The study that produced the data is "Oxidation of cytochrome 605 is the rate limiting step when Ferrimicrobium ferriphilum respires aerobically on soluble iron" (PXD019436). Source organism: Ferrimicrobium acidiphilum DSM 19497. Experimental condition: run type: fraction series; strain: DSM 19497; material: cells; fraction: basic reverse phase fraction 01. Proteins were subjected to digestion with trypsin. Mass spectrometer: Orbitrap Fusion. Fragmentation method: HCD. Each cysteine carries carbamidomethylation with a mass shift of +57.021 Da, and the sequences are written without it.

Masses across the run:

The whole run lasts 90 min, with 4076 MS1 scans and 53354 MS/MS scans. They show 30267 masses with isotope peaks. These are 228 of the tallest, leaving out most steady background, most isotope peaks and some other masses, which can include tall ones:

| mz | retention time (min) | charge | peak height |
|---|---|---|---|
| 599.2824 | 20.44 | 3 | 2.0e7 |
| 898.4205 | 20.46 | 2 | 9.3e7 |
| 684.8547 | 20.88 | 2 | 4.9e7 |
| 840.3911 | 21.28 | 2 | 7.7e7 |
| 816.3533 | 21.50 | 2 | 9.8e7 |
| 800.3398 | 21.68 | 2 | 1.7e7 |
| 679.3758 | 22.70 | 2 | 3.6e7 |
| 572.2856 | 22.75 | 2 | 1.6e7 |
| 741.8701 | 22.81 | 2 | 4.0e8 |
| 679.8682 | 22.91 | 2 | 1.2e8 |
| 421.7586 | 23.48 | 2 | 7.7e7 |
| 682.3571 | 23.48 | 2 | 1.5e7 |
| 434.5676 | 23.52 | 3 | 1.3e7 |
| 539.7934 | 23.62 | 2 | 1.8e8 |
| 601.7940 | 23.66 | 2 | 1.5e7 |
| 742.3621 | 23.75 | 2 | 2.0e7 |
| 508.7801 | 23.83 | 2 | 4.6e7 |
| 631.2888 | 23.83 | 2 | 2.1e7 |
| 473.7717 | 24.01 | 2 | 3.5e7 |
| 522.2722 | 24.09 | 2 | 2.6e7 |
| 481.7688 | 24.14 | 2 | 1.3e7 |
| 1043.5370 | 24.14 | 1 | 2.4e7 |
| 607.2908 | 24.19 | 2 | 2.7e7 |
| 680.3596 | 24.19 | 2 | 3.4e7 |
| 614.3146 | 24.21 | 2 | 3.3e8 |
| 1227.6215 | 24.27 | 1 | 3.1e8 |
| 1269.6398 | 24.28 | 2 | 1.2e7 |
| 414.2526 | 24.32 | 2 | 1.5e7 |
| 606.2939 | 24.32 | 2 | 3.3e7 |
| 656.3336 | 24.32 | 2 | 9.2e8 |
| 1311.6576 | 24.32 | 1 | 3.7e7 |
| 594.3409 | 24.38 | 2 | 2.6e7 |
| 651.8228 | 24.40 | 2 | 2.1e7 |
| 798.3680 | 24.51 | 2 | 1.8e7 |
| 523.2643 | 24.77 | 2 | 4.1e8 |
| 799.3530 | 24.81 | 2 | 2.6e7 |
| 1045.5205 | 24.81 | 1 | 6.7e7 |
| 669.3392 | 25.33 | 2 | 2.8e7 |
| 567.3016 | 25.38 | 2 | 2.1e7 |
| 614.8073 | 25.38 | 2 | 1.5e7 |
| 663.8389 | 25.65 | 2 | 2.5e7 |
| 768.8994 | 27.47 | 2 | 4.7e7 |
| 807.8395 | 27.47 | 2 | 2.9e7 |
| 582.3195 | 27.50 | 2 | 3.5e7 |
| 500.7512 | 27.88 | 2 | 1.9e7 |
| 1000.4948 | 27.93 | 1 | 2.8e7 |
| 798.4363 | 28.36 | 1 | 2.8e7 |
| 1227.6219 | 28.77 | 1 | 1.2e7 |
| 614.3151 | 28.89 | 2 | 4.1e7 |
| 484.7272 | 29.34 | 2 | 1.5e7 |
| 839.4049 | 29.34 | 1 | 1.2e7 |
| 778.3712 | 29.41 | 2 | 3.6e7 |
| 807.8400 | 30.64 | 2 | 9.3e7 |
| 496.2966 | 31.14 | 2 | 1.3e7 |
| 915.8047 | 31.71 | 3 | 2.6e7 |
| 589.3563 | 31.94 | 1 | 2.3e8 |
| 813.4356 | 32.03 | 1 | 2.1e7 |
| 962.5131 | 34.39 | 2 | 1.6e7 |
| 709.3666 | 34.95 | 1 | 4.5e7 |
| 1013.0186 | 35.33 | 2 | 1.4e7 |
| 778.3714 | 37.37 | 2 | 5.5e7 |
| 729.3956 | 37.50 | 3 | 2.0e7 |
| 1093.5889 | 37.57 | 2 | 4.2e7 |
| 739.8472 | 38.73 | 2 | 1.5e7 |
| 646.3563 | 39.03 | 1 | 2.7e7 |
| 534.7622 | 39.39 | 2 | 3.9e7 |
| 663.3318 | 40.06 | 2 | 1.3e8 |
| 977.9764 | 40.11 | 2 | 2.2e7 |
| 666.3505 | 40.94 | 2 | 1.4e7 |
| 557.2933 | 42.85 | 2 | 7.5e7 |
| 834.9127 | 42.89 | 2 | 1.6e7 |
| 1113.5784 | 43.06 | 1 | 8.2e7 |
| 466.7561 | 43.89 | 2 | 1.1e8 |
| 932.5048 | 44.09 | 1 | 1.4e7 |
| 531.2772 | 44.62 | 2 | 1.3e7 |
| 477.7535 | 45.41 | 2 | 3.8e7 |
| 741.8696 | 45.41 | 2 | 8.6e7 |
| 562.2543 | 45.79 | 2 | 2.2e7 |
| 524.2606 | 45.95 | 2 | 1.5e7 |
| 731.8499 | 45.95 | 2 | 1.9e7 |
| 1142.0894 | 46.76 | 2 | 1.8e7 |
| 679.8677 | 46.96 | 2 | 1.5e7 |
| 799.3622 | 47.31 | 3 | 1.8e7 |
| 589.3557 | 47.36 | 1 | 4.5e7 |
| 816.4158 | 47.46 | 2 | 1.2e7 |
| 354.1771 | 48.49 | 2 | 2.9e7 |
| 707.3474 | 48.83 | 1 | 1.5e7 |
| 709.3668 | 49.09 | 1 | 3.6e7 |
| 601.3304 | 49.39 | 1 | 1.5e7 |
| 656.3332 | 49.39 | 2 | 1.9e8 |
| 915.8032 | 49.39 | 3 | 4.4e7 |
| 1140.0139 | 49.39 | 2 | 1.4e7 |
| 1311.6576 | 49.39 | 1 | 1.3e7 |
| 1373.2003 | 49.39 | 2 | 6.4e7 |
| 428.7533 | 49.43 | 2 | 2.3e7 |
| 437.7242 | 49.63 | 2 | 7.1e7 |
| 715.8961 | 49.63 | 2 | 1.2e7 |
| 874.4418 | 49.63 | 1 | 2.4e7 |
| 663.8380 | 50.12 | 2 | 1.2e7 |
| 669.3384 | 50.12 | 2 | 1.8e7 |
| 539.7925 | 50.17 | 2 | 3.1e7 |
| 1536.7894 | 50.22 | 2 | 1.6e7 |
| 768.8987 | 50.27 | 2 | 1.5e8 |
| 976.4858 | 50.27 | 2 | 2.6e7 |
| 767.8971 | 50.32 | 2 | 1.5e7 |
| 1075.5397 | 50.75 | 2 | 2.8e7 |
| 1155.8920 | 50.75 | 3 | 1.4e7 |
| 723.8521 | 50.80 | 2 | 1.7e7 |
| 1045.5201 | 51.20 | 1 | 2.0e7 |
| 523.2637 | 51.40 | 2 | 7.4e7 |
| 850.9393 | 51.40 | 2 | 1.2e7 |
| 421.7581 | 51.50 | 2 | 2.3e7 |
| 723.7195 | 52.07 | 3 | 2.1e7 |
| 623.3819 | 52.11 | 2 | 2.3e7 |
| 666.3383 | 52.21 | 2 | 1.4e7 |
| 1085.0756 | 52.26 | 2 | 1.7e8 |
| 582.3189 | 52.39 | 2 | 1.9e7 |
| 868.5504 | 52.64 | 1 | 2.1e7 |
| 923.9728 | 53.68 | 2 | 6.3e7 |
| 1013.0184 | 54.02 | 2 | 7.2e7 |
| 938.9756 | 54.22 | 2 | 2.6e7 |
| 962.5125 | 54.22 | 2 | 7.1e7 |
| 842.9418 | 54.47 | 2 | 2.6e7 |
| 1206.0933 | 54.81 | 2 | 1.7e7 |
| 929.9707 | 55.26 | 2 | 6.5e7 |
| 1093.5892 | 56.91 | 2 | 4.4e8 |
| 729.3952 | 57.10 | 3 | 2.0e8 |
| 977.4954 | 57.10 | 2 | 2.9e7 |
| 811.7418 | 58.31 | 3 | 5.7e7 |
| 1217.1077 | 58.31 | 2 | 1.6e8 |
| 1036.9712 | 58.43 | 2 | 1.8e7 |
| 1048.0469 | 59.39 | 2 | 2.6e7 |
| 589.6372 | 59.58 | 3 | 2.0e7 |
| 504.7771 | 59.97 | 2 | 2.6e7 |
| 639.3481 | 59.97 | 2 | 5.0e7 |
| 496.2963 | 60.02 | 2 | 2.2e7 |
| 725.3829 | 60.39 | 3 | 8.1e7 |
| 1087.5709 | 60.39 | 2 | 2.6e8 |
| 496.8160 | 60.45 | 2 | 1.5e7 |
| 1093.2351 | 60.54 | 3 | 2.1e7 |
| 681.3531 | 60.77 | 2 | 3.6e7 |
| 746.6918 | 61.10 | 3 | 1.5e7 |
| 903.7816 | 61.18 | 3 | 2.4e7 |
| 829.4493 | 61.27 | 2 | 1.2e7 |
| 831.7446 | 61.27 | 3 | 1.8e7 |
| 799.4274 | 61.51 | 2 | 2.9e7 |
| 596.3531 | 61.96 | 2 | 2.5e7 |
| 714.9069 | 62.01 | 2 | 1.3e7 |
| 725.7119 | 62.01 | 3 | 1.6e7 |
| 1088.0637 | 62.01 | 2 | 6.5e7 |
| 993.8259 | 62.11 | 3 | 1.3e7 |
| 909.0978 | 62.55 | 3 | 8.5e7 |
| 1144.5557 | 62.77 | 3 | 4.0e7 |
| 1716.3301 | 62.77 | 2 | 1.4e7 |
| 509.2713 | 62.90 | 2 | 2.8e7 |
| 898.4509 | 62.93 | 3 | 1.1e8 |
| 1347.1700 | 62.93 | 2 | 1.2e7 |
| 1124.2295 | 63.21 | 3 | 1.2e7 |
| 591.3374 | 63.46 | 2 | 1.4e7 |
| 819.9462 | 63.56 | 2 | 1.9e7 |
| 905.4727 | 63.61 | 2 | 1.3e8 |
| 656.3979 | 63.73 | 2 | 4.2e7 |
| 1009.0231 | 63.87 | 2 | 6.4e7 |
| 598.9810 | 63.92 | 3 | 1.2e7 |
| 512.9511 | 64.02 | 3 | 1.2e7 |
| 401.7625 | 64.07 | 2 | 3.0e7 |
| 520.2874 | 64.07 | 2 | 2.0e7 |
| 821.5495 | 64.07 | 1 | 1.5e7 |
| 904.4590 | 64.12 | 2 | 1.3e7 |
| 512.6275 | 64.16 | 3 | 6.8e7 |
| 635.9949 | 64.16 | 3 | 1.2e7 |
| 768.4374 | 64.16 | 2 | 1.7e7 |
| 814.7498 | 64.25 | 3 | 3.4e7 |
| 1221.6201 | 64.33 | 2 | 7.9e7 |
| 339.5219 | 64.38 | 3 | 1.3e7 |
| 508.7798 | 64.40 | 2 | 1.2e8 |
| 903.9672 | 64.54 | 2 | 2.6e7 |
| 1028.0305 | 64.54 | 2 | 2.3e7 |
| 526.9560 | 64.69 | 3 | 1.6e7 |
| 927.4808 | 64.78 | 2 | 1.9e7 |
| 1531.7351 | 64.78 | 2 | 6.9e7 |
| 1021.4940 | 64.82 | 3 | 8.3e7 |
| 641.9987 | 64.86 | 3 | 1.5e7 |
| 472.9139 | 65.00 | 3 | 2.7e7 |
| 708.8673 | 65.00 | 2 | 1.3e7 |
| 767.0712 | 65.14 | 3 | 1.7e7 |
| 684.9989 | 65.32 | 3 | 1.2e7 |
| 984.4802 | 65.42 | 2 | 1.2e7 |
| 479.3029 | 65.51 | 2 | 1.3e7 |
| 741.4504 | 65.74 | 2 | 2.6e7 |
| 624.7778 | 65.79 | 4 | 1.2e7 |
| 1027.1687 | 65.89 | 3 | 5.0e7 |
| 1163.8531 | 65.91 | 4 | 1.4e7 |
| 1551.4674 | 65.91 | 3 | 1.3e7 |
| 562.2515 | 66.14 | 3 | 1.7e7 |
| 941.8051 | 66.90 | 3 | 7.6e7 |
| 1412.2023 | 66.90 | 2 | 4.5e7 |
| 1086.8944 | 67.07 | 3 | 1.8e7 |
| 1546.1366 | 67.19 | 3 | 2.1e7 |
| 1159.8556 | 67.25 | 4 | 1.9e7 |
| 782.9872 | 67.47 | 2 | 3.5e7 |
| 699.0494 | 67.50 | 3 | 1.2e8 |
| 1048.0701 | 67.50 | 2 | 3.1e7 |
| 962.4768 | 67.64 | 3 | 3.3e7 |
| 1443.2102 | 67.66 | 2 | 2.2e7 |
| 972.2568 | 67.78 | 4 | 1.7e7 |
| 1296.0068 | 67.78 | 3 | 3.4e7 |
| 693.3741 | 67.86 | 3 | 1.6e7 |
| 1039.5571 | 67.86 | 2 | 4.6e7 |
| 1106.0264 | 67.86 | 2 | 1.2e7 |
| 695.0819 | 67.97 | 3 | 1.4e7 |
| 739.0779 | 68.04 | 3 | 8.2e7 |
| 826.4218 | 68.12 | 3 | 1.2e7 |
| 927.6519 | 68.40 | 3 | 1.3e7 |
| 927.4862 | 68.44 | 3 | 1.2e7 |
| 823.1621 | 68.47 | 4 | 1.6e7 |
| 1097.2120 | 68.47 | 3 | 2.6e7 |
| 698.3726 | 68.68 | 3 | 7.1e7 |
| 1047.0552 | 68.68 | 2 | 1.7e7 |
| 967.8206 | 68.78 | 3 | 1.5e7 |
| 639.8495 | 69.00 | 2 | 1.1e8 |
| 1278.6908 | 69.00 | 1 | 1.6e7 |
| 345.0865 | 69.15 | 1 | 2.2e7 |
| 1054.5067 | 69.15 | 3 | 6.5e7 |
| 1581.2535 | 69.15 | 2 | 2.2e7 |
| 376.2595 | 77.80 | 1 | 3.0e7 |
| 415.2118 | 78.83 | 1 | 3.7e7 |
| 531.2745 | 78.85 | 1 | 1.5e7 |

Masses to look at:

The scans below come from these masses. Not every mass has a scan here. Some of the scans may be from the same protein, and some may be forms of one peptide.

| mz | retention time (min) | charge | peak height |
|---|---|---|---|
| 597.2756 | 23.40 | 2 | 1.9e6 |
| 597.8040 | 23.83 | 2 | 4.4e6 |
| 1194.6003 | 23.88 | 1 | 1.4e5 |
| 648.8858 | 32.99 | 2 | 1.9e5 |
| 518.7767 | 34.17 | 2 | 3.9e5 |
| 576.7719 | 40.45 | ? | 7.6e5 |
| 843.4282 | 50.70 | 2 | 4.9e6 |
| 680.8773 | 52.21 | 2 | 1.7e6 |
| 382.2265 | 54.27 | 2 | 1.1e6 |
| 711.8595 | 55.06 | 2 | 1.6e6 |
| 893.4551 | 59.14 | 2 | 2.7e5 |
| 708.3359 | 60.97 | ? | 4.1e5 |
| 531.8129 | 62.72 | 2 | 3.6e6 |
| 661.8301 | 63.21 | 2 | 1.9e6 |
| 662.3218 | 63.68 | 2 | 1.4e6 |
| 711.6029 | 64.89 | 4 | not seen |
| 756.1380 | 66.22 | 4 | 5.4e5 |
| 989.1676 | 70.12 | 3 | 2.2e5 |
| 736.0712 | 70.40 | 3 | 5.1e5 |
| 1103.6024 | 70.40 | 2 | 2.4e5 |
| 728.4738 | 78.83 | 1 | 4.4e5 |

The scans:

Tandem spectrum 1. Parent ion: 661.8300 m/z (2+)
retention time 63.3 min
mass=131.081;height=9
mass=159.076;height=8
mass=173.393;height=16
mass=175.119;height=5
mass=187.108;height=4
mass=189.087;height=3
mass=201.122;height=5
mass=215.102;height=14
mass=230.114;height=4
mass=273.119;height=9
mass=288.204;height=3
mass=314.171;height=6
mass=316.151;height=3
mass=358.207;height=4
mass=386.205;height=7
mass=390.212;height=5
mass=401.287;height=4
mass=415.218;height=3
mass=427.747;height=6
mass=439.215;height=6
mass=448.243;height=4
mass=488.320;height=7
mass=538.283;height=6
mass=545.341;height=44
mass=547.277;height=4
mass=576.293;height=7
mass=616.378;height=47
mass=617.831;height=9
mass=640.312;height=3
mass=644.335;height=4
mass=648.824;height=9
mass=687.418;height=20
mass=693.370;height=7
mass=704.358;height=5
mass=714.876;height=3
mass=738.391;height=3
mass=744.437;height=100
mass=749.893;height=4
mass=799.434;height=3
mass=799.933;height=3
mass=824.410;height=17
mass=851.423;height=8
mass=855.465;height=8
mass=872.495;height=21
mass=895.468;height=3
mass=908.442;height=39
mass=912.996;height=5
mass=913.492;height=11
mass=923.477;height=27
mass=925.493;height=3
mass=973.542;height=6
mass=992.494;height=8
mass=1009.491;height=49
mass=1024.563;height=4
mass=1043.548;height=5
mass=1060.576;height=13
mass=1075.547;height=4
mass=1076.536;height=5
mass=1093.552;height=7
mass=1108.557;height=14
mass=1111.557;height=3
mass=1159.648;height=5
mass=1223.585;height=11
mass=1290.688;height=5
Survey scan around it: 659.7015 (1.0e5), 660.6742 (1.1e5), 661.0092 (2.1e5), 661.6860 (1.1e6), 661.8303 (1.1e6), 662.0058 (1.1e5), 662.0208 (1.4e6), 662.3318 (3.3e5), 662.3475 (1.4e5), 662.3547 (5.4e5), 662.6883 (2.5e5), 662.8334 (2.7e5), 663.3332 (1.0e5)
Peak assignments:
m/z 187.108: a2
m/z 215.102: b2
m/z 314.171: b3
m/z 316.151: internal DVT
m/z 390.212: y3
m/z 415.218: b4
m/z 576.293: y4
m/z 704.358: y5
m/z 851.423: y6
m/z 908.442: y7
m/z 1009.491: y8
m/z 1108.557: y9
m/z 1223.585: y10
Ranking:
* VDVTGFQWGWK - confident, 99%
From: Cytochrome c oxidase subunit 2 (ctaC1, A0A0D8FYN9)
Likely interfering peptide: SANLVAHMVSTQGAAGSIIR, 3+, precursor 661.69. Ions: b2 159.076, y1 175.119, b3 273.119, y2 288.204, b4 386.205, y3 401.287, y4 488.320, y5 545.341, y6 616.378, y7 687.418, b7 693.370, y8 744.437, b8 824.410, y9 872.495, b9 923.477, y10 973.542, y11 1060.576, b11 1111.557, y12 1159.648, y13 1290.688

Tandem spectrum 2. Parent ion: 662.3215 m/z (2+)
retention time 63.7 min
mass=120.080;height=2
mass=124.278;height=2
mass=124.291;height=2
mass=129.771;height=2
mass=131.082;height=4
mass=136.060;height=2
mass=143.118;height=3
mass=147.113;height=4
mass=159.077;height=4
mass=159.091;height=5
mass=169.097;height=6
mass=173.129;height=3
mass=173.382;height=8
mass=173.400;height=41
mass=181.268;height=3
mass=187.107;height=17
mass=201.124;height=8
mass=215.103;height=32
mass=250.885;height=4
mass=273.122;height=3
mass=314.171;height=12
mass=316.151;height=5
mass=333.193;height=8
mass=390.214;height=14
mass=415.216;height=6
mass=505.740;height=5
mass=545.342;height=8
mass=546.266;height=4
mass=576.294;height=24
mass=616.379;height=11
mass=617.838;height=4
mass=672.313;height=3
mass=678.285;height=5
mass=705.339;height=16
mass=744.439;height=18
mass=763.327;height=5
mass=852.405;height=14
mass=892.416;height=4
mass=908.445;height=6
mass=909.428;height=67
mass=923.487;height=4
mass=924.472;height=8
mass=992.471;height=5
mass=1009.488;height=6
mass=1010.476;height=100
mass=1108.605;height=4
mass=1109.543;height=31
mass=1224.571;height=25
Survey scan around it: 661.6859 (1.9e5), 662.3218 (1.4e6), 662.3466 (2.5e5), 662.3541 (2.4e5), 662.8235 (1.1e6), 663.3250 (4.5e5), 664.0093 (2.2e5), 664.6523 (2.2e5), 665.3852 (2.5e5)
Compared with scan 1, this peptide measures about 0.98 Da heavier. The peaks in common include that scan's b2, b3, b4, y3 and y4. Moved by the same mass: scan 1's y5 to 705.339, y6 to 852.405, y7 to 909.428, y8 to 1010.476, y9 to 1109.543.
Peak assignments:
m/z 120.080: imm. F
m/z 131.082: internal TG-CO
m/z 147.113: y1
m/z 159.077: internal TG
m/z 159.091: imm. W
m/z 173.129: internal VT-CO
m/z 187.107: a2
m/z 201.124: internal VT
m/z 215.103: b2
m/z 314.171: b3
m/z 316.151: internal DVT
m/z 333.193: y2
m/z 390.214: y3
m/z 415.216: b4
m/z 505.740: y8(2+)
m/z 546.266: y9-H2O(2+)
m/z 576.294: y4
m/z 705.339: y5
m/z 852.405: y6
m/z 909.428: y7
m/z 992.471: y8-H2O
m/z 1010.476: y8
m/z 1109.543: y9
m/z 1224.571: y10
Ranking:
* VDVTGFQ[+0.9840]WGWK - confident, 99%
From: Cytochrome c oxidase subunit 2 (ctaC1, A0A0D8FYN9)

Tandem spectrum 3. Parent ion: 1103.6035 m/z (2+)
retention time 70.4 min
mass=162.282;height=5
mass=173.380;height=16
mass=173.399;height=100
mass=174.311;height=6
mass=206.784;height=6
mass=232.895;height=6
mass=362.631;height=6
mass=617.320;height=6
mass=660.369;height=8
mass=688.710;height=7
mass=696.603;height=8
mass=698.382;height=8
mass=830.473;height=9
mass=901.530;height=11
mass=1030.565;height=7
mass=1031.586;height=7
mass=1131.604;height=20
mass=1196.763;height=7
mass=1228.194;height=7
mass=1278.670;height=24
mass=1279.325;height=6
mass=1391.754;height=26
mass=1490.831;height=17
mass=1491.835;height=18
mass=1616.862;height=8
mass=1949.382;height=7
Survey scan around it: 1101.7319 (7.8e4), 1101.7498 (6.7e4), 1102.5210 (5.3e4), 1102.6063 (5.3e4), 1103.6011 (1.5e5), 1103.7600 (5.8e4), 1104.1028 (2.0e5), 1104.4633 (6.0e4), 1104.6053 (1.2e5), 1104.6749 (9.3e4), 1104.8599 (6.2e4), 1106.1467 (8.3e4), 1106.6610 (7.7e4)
Peak assignments:
m/z 617.320: b6
m/z 660.369: y6
m/z 698.382: b7-H2O
m/z 830.473: y8
m/z 1030.565: y10
m/z 1131.604: y11
m/z 1278.670: y12
m/z 1391.754: y13
m/z 1490.831: y14
m/z 1491.835: y14 13C
Ranking:
* TVLTSDVVLFTEAGLSAIVDR - fairly confident, 90%
From: Large ribosomal subunit protein uL4 (rplD, A0A0D8FWT1)

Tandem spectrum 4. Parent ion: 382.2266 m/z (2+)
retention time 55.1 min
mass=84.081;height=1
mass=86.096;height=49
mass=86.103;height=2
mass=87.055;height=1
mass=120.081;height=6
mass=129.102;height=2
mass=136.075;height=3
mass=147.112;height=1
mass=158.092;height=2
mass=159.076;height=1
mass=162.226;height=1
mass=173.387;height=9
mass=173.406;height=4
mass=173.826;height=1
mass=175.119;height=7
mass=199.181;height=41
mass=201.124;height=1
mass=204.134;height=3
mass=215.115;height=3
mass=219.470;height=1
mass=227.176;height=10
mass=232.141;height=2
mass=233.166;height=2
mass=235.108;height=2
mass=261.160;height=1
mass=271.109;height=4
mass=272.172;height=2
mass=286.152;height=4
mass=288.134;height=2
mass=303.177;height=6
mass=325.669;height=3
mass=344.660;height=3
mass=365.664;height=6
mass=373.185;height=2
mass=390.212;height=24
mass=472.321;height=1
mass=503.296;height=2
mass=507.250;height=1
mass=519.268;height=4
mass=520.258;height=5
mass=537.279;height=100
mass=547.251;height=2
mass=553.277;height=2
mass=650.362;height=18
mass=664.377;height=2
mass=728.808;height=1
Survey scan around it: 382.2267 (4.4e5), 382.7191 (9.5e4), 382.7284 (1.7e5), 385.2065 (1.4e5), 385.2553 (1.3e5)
Peak assignments:
m/z 86.096: imm. L/I
m/z 120.081: imm. F
m/z 158.092: y1-NH3
m/z 159.076: internal SA
m/z 175.119: y1
m/z 199.181: a2
m/z 215.115: y2-NH3
m/z 227.176: b2
m/z 232.141: y2
m/z 233.166: internal IF-CO
m/z 235.108: internal FS
m/z 261.160: internal IF
m/z 286.152: y3-NH3
m/z 303.177: y3
m/z 373.185: y4-NH3
m/z 390.212: y4
m/z 519.268: y5-H2O
m/z 520.258: y5-NH3
m/z 537.279: y5
m/z 650.362: y6
Ranking:
* IIFSAGR - confident, 99%
From: Putative amino acid permease YhdG (yhdG, A0A0D8FTK6)

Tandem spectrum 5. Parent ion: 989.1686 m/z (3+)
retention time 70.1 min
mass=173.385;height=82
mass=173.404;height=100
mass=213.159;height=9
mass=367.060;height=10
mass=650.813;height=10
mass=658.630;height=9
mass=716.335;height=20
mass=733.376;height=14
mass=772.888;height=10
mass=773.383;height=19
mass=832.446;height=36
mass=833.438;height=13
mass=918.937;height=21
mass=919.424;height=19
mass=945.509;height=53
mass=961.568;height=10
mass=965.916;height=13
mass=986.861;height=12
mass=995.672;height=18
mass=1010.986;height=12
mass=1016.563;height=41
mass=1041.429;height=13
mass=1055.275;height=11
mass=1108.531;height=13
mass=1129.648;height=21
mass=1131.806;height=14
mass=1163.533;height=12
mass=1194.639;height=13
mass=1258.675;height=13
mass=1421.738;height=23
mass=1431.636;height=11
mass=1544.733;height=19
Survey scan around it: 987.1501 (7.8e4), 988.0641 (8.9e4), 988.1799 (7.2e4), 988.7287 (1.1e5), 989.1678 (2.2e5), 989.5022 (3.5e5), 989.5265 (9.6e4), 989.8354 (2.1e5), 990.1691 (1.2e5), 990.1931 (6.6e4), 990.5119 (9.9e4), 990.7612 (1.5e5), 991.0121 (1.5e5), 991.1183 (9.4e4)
Peak assignments:
m/z 213.159: internal VL
m/z 650.813: b12(2+)
m/z 716.335: b13(2+)
m/z 733.376: y7
m/z 772.888: b14(2+)
m/z 773.383: b14(2+) 13C
m/z 832.446: y8
m/z 833.438: y15(2+)
m/z 918.937: b16(2+)
m/z 945.509: y9
m/z 1010.986: b18(2+)
m/z 1016.563: y10
m/z 1108.531: b20-NH3(2+)
m/z 1129.648: y11
m/z 1258.675: y12
m/z 1421.738: y13
m/z 1431.636: b13
m/z 1544.733: b14
Ranking:
* RFEAGGVLDPEEMIYELAIVDLTDAAK - fairly confident, 90%
From: Transaldolase (tal, A0A0D8FYC5)

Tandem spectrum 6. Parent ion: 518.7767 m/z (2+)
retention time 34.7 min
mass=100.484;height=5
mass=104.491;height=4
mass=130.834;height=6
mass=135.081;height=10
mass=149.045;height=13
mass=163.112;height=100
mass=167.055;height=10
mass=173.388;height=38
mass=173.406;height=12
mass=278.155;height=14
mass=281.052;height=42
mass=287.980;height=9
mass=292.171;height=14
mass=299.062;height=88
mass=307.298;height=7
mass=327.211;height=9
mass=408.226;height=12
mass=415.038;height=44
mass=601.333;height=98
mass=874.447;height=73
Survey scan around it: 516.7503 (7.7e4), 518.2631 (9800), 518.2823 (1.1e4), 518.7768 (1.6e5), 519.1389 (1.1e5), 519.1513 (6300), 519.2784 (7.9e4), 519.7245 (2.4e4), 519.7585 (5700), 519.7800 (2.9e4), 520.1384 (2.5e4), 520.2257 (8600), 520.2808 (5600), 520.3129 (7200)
Peak assignments: no assignments
Ranking: no reliable match

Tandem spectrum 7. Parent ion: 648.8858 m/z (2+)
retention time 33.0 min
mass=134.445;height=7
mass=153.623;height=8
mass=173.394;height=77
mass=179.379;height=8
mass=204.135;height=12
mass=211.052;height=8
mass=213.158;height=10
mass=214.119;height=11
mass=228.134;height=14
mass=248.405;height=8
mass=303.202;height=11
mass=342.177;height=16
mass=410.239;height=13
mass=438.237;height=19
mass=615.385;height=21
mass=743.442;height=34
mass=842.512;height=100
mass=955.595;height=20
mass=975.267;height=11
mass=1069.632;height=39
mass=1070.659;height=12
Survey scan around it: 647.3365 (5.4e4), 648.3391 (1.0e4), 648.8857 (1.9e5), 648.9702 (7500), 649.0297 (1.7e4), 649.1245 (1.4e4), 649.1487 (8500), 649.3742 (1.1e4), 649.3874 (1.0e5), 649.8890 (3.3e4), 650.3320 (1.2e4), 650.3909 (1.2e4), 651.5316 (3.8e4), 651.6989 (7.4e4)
Peak assignments:
m/z 204.135: y2
m/z 213.158: internal IV
m/z 214.119: internal VN
m/z 228.134: b3
m/z 303.202: y3
m/z 342.177: b4
m/z 438.237: b5-NH3
m/z 615.385: y7
m/z 743.442: y8
m/z 842.512: y9
m/z 955.595: y10
m/z 1069.632: y11
Ranking:
* GAVNIVQAAGLVGK - confident, 99%
From: Large ribosomal subunit protein uL4 (rplD, A0A0D8FWT1)

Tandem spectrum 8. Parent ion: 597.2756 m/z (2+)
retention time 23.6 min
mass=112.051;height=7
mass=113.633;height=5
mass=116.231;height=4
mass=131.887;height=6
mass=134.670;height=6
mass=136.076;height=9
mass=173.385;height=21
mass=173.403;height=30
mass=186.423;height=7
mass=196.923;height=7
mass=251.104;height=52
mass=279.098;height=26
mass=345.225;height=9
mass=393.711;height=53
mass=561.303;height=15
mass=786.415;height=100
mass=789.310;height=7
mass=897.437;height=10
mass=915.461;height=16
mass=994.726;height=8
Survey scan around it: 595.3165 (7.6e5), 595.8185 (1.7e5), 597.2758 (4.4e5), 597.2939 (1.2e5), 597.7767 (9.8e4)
Peak assignments:
m/z 136.076: imm. Y
m/z 251.104: a2
m/z 279.098: b2
m/z 345.225: y3
m/z 393.711: y7(2+)
m/z 561.303: y5
m/z 786.415: y7
m/z 897.437: y8-H2O
m/z 915.461: y8
Ranking:
* DYEPQSELGR - fairly confident, 85%
* none of these - doubtful, 15%
From: p-aminobenzoate N-oxygenase AurF (FEAC_14740, A0A0D8FUP8)

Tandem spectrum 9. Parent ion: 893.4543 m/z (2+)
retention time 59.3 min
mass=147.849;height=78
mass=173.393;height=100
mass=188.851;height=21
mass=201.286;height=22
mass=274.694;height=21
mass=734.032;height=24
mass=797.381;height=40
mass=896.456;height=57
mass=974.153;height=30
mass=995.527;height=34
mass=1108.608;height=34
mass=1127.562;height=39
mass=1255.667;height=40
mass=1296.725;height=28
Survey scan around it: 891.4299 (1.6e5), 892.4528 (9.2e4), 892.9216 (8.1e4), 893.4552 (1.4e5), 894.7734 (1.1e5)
Peak assignments:
m/z 797.381: y7
m/z 896.456: y8
m/z 995.527: y9
m/z 1108.608: y10
m/z 1255.667: y11
Ranking:
* SSGVEAFLVVYPSTSSR - fairly confident, 90%
From: Uncharacterized protein (FEAC_18150, A0A0D8FT46)

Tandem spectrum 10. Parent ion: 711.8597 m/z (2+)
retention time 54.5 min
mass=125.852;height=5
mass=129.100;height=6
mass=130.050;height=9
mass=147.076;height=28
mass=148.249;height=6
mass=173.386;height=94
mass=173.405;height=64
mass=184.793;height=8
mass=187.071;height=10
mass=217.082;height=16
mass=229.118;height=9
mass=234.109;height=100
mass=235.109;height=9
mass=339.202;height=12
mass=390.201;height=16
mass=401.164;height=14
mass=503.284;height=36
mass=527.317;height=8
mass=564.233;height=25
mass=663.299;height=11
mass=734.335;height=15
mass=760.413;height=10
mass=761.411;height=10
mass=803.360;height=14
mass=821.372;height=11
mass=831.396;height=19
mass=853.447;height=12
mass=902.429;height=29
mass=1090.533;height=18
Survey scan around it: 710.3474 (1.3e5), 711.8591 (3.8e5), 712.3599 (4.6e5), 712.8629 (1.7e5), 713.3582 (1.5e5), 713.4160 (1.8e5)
Peak assignments:
m/z 130.050: y1-NH3
m/z 147.076: y1
m/z 187.071: b2
m/z 217.082: y2-NH3
m/z 234.109: y2
m/z 390.201: y4
m/z 401.164: b4
m/z 503.284: y5
m/z 564.233: b5
m/z 663.299: b6
m/z 734.335: b7
m/z 760.413: y8
m/z 803.360: b8-H2O
m/z 821.372: b8
m/z 902.429: b9-H2O
m/z 1090.533: b11
Ranking:
* DAVDYVASVLGVSQ - confident, 99%
From: Acyl carrier protein (acpP1, A0A0D8FWQ1)

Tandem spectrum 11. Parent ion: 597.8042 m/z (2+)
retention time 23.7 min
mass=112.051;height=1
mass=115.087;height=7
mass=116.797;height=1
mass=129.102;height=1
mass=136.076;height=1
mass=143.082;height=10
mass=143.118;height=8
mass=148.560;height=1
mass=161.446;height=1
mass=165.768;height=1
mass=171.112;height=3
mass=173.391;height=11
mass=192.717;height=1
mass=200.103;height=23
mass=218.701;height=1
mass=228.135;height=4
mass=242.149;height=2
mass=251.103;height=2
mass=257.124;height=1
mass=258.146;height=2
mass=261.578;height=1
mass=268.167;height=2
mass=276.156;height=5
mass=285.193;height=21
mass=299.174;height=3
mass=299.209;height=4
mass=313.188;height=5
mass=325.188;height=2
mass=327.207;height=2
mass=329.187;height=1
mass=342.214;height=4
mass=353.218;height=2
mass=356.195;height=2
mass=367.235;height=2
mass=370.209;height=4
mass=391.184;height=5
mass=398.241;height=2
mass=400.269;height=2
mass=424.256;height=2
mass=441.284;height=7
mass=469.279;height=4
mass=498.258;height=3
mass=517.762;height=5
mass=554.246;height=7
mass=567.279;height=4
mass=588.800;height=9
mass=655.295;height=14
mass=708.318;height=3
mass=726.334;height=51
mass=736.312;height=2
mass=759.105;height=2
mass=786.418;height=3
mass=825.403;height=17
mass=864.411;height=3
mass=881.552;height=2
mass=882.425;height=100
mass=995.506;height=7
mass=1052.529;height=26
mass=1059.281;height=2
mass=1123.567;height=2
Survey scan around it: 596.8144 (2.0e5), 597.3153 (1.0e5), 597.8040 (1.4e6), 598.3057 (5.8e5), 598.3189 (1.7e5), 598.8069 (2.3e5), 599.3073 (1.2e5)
Peak assignments:
m/z 115.087: a2
m/z 129.102: y1-H2O
m/z 136.076: imm. Y
m/z 143.082: b2
m/z 143.118: internal GL-CO
m/z 171.112: internal GL
m/z 200.103: b3
m/z 228.135: internal GLG
m/z 242.149: internal AGL
m/z 258.146: y2-H2O
m/z 276.156: y2
m/z 285.193: a4
m/z 299.174: internal AGLG
m/z 313.188: b4
m/z 342.214: a5
m/z 370.209: b5
m/z 391.184: y3
m/z 441.284: a6
m/z 469.279: b6
m/z 498.258: y9(2+)
m/z 517.762: y10-H2O(2+)
m/z 554.246: y4
m/z 588.800: precursor-H2O(2+)
m/z 655.295: y5
m/z 708.318: y6-H2O
m/z 726.334: y6
m/z 786.418: b9-H2O
m/z 825.403: y7
m/z 864.411: y8-H2O
m/z 882.425: y8
m/z 995.506: y9
m/z 1052.529: y10
m/z 1123.567: y11
Ranking:
* AAGLGVATYDEK - confident, 99%
From: p-aminobenzoate N-oxygenase AurF (FEAC_14740, A0A0D8FUP8)

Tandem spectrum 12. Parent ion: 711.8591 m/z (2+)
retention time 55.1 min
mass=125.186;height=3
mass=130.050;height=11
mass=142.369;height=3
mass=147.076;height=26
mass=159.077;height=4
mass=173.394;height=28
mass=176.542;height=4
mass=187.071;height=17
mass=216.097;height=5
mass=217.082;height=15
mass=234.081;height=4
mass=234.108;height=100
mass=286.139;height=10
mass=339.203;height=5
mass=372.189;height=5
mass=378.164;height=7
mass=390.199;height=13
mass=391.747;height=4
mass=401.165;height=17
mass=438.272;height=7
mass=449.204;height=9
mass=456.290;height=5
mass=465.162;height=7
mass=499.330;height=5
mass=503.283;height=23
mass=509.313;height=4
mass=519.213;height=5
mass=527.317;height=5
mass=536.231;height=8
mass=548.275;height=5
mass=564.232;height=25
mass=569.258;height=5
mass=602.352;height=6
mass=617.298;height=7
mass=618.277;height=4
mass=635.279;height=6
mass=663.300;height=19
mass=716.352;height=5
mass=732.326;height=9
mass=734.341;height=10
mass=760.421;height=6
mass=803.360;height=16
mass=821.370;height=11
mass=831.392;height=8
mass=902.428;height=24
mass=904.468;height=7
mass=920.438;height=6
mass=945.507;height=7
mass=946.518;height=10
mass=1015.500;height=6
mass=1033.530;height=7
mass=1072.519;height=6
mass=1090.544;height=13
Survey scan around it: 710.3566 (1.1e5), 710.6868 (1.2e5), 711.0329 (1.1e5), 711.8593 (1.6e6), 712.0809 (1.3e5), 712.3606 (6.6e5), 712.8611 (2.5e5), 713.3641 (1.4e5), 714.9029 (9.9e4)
The same precursor as scan 10. Recurring here: scan 10's b7, b8, b11, y1, y2, y4, y5 and y8.
Peak assignments:
m/z 130.050: y1-NH3
m/z 147.076: y1
m/z 159.077: a2
m/z 187.071: b2
m/z 216.097: y2-H2O
m/z 217.082: y2-NH3
m/z 234.108: y2
m/z 286.139: b3
m/z 372.189: y4-H2O
m/z 378.164: internal VDY
m/z 390.199: y4
m/z 401.165: b4
m/z 449.204: internal AVDY
m/z 503.283: y5
m/z 564.232: b5
m/z 602.352: y6
m/z 663.300: b6
m/z 734.341: b7
m/z 760.421: y8
m/z 803.360: b8-H2O
m/z 821.370: b8
m/z 902.428: b9-H2O
m/z 920.438: b9
m/z 1033.530: b10
m/z 1090.544: b11
Ranking:
* DAVDYVASVLGVSQ - confident, 99%
From: Acyl carrier protein (acpP1, A0A0D8FWQ1)

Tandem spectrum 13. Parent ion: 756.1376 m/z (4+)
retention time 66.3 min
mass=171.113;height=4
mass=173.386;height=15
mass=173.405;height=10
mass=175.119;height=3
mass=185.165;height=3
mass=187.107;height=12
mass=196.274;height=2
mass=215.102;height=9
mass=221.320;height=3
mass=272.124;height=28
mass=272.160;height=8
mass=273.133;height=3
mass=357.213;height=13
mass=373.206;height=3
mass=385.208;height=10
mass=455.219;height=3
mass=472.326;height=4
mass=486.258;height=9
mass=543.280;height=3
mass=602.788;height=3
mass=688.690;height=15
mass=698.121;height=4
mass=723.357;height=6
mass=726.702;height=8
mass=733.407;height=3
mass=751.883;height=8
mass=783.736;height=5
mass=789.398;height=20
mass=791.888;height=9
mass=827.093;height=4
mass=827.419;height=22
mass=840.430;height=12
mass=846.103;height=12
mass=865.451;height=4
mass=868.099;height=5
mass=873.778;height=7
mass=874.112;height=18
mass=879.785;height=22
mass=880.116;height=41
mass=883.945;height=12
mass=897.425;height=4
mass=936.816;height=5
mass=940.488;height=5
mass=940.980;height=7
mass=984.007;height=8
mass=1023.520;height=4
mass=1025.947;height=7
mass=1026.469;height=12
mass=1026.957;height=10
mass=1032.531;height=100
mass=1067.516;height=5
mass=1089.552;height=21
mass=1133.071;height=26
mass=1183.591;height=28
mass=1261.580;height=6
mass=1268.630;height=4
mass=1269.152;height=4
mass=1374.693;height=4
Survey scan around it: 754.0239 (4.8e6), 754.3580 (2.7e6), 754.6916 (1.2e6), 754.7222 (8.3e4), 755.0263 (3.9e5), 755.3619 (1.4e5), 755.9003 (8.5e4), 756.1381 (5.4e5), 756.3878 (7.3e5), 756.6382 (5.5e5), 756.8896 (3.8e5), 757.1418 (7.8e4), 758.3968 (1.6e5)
Peak assignments:
m/z 171.113: internal GI
m/z 175.119: y1
m/z 187.107: a2
m/z 215.102: b2
m/z 272.124: b3
m/z 272.160: internal GIT
m/z 357.213: a4
m/z 373.206: internal TGLT
m/z 385.208: b4
m/z 472.326: y4
m/z 486.258: b5
m/z 543.280: b6
m/z 602.788: y10(2+)
m/z 688.690: y19(3+)
m/z 723.357: y13(2+)
m/z 726.702: y20(3+)
m/z 751.883: precursor-NH3(4+)
m/z 789.398: y22(3+)
m/z 791.888: y14(2+)
m/z 827.093: y23(3+)
m/z 846.103: y24(3+)
m/z 865.451: y7
m/z 879.785: y25(3+)
m/z 880.116: y25(3+) 13C
m/z 883.945: y16(2+)
m/z 940.488: y17(2+)
m/z 984.007: y18(2+)
m/z 1023.520: y19-H2O(2+)
m/z 1032.531: y19(2+)
m/z 1067.516: y9
m/z 1089.552: y20(2+)
m/z 1133.071: y21(2+)
m/z 1183.591: y22(2+)
m/z 1261.580: y11
m/z 1268.630: y24(2+)
Ranking:
* DVGITGLTSNPSILAHAIGHSDDYDLALR - confident, 99%
From: Transaldolase (tal, A0A0D8FYC5)

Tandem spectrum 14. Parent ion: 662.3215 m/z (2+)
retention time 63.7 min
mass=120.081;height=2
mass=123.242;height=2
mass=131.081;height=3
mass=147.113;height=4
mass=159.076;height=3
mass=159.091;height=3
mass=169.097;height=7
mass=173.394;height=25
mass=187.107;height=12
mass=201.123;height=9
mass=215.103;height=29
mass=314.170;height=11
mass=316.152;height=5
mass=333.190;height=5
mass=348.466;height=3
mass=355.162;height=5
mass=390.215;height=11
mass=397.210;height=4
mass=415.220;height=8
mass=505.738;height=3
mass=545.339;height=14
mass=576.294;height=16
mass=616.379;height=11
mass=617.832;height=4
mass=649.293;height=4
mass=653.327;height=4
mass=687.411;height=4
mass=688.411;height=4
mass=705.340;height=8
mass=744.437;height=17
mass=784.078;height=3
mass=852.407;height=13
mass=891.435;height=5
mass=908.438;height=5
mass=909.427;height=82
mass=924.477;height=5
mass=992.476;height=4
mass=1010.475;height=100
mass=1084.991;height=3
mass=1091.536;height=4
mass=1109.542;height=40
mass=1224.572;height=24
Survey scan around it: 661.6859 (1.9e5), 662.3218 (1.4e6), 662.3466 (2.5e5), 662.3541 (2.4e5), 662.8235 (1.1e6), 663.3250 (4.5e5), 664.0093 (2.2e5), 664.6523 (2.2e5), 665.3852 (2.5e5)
Same precursor as scan 2 and at about the same time. Shared peaks include that scan's y4, y5, y6, y7, y8, y8(2+), y9 and y10.
Peak assignments:
m/z 120.081: imm. F
m/z 131.081: internal TG-CO
m/z 147.113: y1
m/z 159.076: internal TG
m/z 159.091: imm. W
m/z 187.107: a2
m/z 201.123: internal VT
m/z 215.103: b2
m/z 314.170: b3
m/z 316.152: internal DVT
m/z 333.190: y2
m/z 390.215: y3
m/z 397.210: b4-H2O
m/z 415.220: b4
m/z 505.738: y8(2+)
m/z 576.294: y4
m/z 705.340: y5
m/z 852.407: y6
m/z 909.427: y7
m/z 1010.475: y8
m/z 1091.536: y9-H2O
m/z 1109.542: y9
m/z 1224.572: y10
Ranking:
* VDVTGFQ[+0.9840]WGWK - confident, 99%
From: Cytochrome c oxidase subunit 2 (ctaC1, A0A0D8FYN9)

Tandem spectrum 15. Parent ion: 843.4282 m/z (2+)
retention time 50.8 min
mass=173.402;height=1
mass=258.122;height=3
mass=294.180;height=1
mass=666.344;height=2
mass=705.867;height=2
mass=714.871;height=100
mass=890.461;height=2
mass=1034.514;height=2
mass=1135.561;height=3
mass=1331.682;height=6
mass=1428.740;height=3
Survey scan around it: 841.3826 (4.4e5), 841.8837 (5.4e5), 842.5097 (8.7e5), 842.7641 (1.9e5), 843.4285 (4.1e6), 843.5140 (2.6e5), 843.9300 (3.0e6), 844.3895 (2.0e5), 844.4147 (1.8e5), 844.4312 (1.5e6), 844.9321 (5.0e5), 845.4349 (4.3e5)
Peak assignments:
m/z 258.122: b2
m/z 294.180: internal PPV
m/z 666.344: y15(2+)
m/z 705.867: y16-H2O(2+)
m/z 714.871: y16(2+)
m/z 890.461: y10
m/z 1034.514: y12
m/z 1135.561: y13
m/z 1331.682: y15
m/z 1428.740: y16
Ranking:
* AWPPVTGSPTVSGGASSK - fairly confident, 90%
From: Lipoprotein with Yx(FWY)xxD motif (FEAC_16380, A0A0D8FTF1)

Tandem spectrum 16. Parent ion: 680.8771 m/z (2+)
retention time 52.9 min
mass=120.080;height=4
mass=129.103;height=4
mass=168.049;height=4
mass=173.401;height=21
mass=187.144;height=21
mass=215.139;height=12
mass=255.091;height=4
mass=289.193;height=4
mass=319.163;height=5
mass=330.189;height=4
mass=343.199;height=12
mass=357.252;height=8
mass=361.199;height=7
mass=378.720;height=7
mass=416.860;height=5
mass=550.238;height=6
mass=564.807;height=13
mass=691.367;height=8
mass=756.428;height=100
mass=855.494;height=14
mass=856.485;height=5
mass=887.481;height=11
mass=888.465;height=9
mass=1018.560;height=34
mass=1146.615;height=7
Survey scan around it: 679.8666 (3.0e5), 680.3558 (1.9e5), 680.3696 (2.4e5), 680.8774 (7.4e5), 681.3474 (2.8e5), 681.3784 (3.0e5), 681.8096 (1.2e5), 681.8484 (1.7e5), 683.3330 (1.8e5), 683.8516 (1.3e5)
Peak assignments: no assignments
Ranking: unidentified

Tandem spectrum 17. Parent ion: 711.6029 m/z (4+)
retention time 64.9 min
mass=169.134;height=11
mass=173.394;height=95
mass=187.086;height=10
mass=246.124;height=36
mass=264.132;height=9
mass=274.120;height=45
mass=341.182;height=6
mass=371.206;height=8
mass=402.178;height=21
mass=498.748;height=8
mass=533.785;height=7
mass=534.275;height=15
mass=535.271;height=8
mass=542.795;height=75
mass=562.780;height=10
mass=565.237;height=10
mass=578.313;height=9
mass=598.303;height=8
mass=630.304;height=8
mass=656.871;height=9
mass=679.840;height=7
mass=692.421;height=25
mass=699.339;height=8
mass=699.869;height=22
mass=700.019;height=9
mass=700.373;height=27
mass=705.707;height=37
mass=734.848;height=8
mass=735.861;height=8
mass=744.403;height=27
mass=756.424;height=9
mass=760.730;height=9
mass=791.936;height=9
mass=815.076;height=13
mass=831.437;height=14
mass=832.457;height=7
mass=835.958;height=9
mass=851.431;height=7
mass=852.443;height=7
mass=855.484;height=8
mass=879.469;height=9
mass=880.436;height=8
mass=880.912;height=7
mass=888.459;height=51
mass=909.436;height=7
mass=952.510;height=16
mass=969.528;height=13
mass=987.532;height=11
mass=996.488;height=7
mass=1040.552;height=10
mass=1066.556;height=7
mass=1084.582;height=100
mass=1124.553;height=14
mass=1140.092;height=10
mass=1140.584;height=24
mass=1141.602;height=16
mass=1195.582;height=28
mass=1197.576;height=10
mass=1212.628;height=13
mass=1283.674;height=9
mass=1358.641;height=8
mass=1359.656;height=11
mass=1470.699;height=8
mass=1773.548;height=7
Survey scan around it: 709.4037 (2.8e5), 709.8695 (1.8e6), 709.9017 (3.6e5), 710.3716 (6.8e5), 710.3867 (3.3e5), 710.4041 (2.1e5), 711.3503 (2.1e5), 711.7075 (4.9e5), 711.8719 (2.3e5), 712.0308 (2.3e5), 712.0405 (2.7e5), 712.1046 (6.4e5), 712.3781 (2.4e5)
Peak assignments:
m/z 246.124: a2
m/z 274.120: b2
m/z 341.182: internal PVGS
m/z 371.206: y3
m/z 402.178: b3
m/z 533.785: y10-H2O(2+)
m/z 534.275: y4
m/z 542.795: y10(2+)
m/z 565.237: b4
m/z 578.313: y11(2+)
m/z 598.303: y12-NH3(2+)
m/z 699.339: b13(2+)
m/z 744.403: y6
m/z 831.437: y7
m/z 888.459: y8
m/z 969.528: y9-H2O
m/z 987.532: y9
m/z 1066.556: y10-H2O
m/z 1084.582: y10
m/z 1140.092: y23(2+)
m/z 1140.584: y23(2+) 13C
m/z 1212.628: y12
m/z 1283.674: y13
Ranking:
* SWQYPAVGHTVNGYAGAPVGSPIYHSK - confident, 99%
From: Uncharacterized protein (FEAC_15460, A0A0D8FV03)

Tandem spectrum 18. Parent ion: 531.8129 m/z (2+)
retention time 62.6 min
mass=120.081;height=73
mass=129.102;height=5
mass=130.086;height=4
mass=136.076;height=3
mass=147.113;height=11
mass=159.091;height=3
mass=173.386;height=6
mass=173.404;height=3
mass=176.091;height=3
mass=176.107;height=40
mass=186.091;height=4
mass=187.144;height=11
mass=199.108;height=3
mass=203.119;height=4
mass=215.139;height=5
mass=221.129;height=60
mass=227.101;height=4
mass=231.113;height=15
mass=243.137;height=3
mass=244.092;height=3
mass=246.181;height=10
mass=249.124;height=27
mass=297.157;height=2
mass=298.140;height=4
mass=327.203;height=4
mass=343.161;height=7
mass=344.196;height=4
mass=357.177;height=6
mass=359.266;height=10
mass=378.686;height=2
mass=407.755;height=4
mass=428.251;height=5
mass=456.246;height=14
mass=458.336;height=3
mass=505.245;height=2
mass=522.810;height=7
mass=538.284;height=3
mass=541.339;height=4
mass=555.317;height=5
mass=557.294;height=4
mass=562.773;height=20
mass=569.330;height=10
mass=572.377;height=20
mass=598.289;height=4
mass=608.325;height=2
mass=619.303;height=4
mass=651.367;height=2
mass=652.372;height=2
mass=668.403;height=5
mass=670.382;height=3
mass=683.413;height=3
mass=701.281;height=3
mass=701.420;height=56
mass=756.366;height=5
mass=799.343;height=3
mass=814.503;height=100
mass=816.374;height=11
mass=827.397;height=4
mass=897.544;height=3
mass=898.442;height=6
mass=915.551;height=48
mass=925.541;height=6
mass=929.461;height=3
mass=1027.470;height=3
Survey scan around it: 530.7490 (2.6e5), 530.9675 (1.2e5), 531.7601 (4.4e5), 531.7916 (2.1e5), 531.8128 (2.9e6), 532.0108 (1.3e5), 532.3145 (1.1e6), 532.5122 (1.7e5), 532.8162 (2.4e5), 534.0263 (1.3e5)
Peak assignments:
m/z 120.081: imm. F
m/z 129.102: y1-H2O
m/z 130.086: y1-NH3
m/z 147.113: y1
m/z 187.144: internal TL-CO
m/z 215.139: internal TL
m/z 221.129: a2
m/z 231.113: b2-H2O
m/z 244.092: internal EN
m/z 246.181: y2
m/z 249.124: b2
m/z 327.203: internal NVL
m/z 343.161: internal ENV
m/z 344.196: b3-H2O
m/z 357.177: internal LEN
m/z 359.266: y3
m/z 407.755: y7(2+)
m/z 456.246: internal LENV
m/z 458.336: y4
m/z 522.810: precursor-H2O(2+)
m/z 572.377: y5
m/z 683.413: y6-H2O
m/z 701.420: y6
m/z 814.503: y7
m/z 897.544: y8-H2O
m/z 915.551: y8
Ranking:
* FTLENVLVK - confident, 99%
From: Transaldolase (tal, A0A0D8FYC5)

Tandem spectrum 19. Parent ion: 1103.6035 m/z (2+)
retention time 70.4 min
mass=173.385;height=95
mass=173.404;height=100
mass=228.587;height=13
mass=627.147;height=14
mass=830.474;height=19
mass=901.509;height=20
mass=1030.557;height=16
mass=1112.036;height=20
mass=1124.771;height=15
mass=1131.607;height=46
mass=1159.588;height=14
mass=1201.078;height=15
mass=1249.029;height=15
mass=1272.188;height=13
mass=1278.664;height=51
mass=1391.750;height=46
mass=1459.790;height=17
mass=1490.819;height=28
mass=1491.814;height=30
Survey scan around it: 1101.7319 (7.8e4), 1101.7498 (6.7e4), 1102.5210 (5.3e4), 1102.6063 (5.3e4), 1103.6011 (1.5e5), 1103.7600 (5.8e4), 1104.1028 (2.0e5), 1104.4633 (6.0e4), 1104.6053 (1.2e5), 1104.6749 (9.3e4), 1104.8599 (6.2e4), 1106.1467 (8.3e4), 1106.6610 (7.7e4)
The same precursor as scan 3 and at about the same time. Recurring here: scan 3's y8, y10, y11, y12, y13 and y14.
Peak assignments:
m/z 830.474: y8
m/z 901.509: y9
m/z 1030.557: y10
m/z 1131.607: y11
m/z 1278.664: y12
m/z 1391.750: y13
m/z 1490.819: y14
m/z 1491.814: y14 13C
Ranking:
* TVLTSDVVLFTEAGLSAIVDR - fairly confident, 90%
From: Large ribosomal subunit protein uL4 (rplD, A0A0D8FWT1)

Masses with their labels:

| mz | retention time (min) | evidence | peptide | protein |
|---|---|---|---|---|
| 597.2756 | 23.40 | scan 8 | DYEPQSELGR | p-aminobenzoate N-oxygenase AurF (A0A0D8FUP8) |
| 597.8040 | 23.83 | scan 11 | AAGLGVATYDEK | p-aminobenzoate N-oxygenase AurF (A0A0D8FUP8) |
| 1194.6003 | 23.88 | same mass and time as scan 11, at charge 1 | AAGLGVATYDEK | p-aminobenzoate N-oxygenase AurF (A0A0D8FUP8) |
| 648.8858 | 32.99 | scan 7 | GAVNIVQAAGLVGK | rplD |
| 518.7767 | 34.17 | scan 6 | unknown | - |
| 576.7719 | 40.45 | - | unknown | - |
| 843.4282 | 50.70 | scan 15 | AWPPVTGSPTVSGGASSK | Lipoprotein with Yx(FWY)xxD motif (A0A0D8FTF1) |
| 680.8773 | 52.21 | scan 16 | unknown | - |
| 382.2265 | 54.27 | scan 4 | IIFSAGR | yhdG |
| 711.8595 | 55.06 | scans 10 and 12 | DAVDYVASVLGVSQ | acpP1 |
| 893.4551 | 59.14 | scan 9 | SSGVEAFLVVYPSTSSR | Uncharacterized protein (A0A0D8FT46) |
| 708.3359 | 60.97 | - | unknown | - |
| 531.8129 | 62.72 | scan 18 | FTLENVLVK | tal |
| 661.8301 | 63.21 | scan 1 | VDVTGFQWGWK | ctaC1 |
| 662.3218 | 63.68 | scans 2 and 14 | VDVTGFQ[+0.9840]WGWK | ctaC1 |
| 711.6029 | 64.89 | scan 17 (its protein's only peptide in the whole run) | SWQYPAVGHTVNGYAGAPVGSPIYHSK | Uncharacterized protein (A0A0D8FV03) (rests on one peptide) |
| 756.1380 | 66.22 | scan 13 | DVGITGLTSNPSILAHAIGHSDDYDLALR | tal |
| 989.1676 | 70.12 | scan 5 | RFEAGGVLDPEEMIYELAIVDLTDAAK | tal |
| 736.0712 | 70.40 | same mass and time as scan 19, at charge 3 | TVLTSDVVLFTEAGLSAIVDR | rplD |
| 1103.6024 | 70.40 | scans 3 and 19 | TVLTSDVVLFTEAGLSAIVDR | rplD |
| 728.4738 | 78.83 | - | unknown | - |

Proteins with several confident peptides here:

- Scans 3, 7 and 19: 2 peptides of Large ribosomal subunit protein uL4 (rplD, A0A0D8FWT1). These scans cover residues 138-151 and 186-206 of its 213 residues.
- Scans 5, 13 and 18: 3 peptides of Transaldolase (tal, A0A0D8FYC5). These scans cover residues 35-90 and 132-140 of its 357 residues.
- Scans 8 and 11: 2 peptides of p-aminobenzoate N-oxygenase AurF (FEAC_14740, A0A0D8FUP8). These scans cover residues 136-145 and 283-294 of its 341 residues.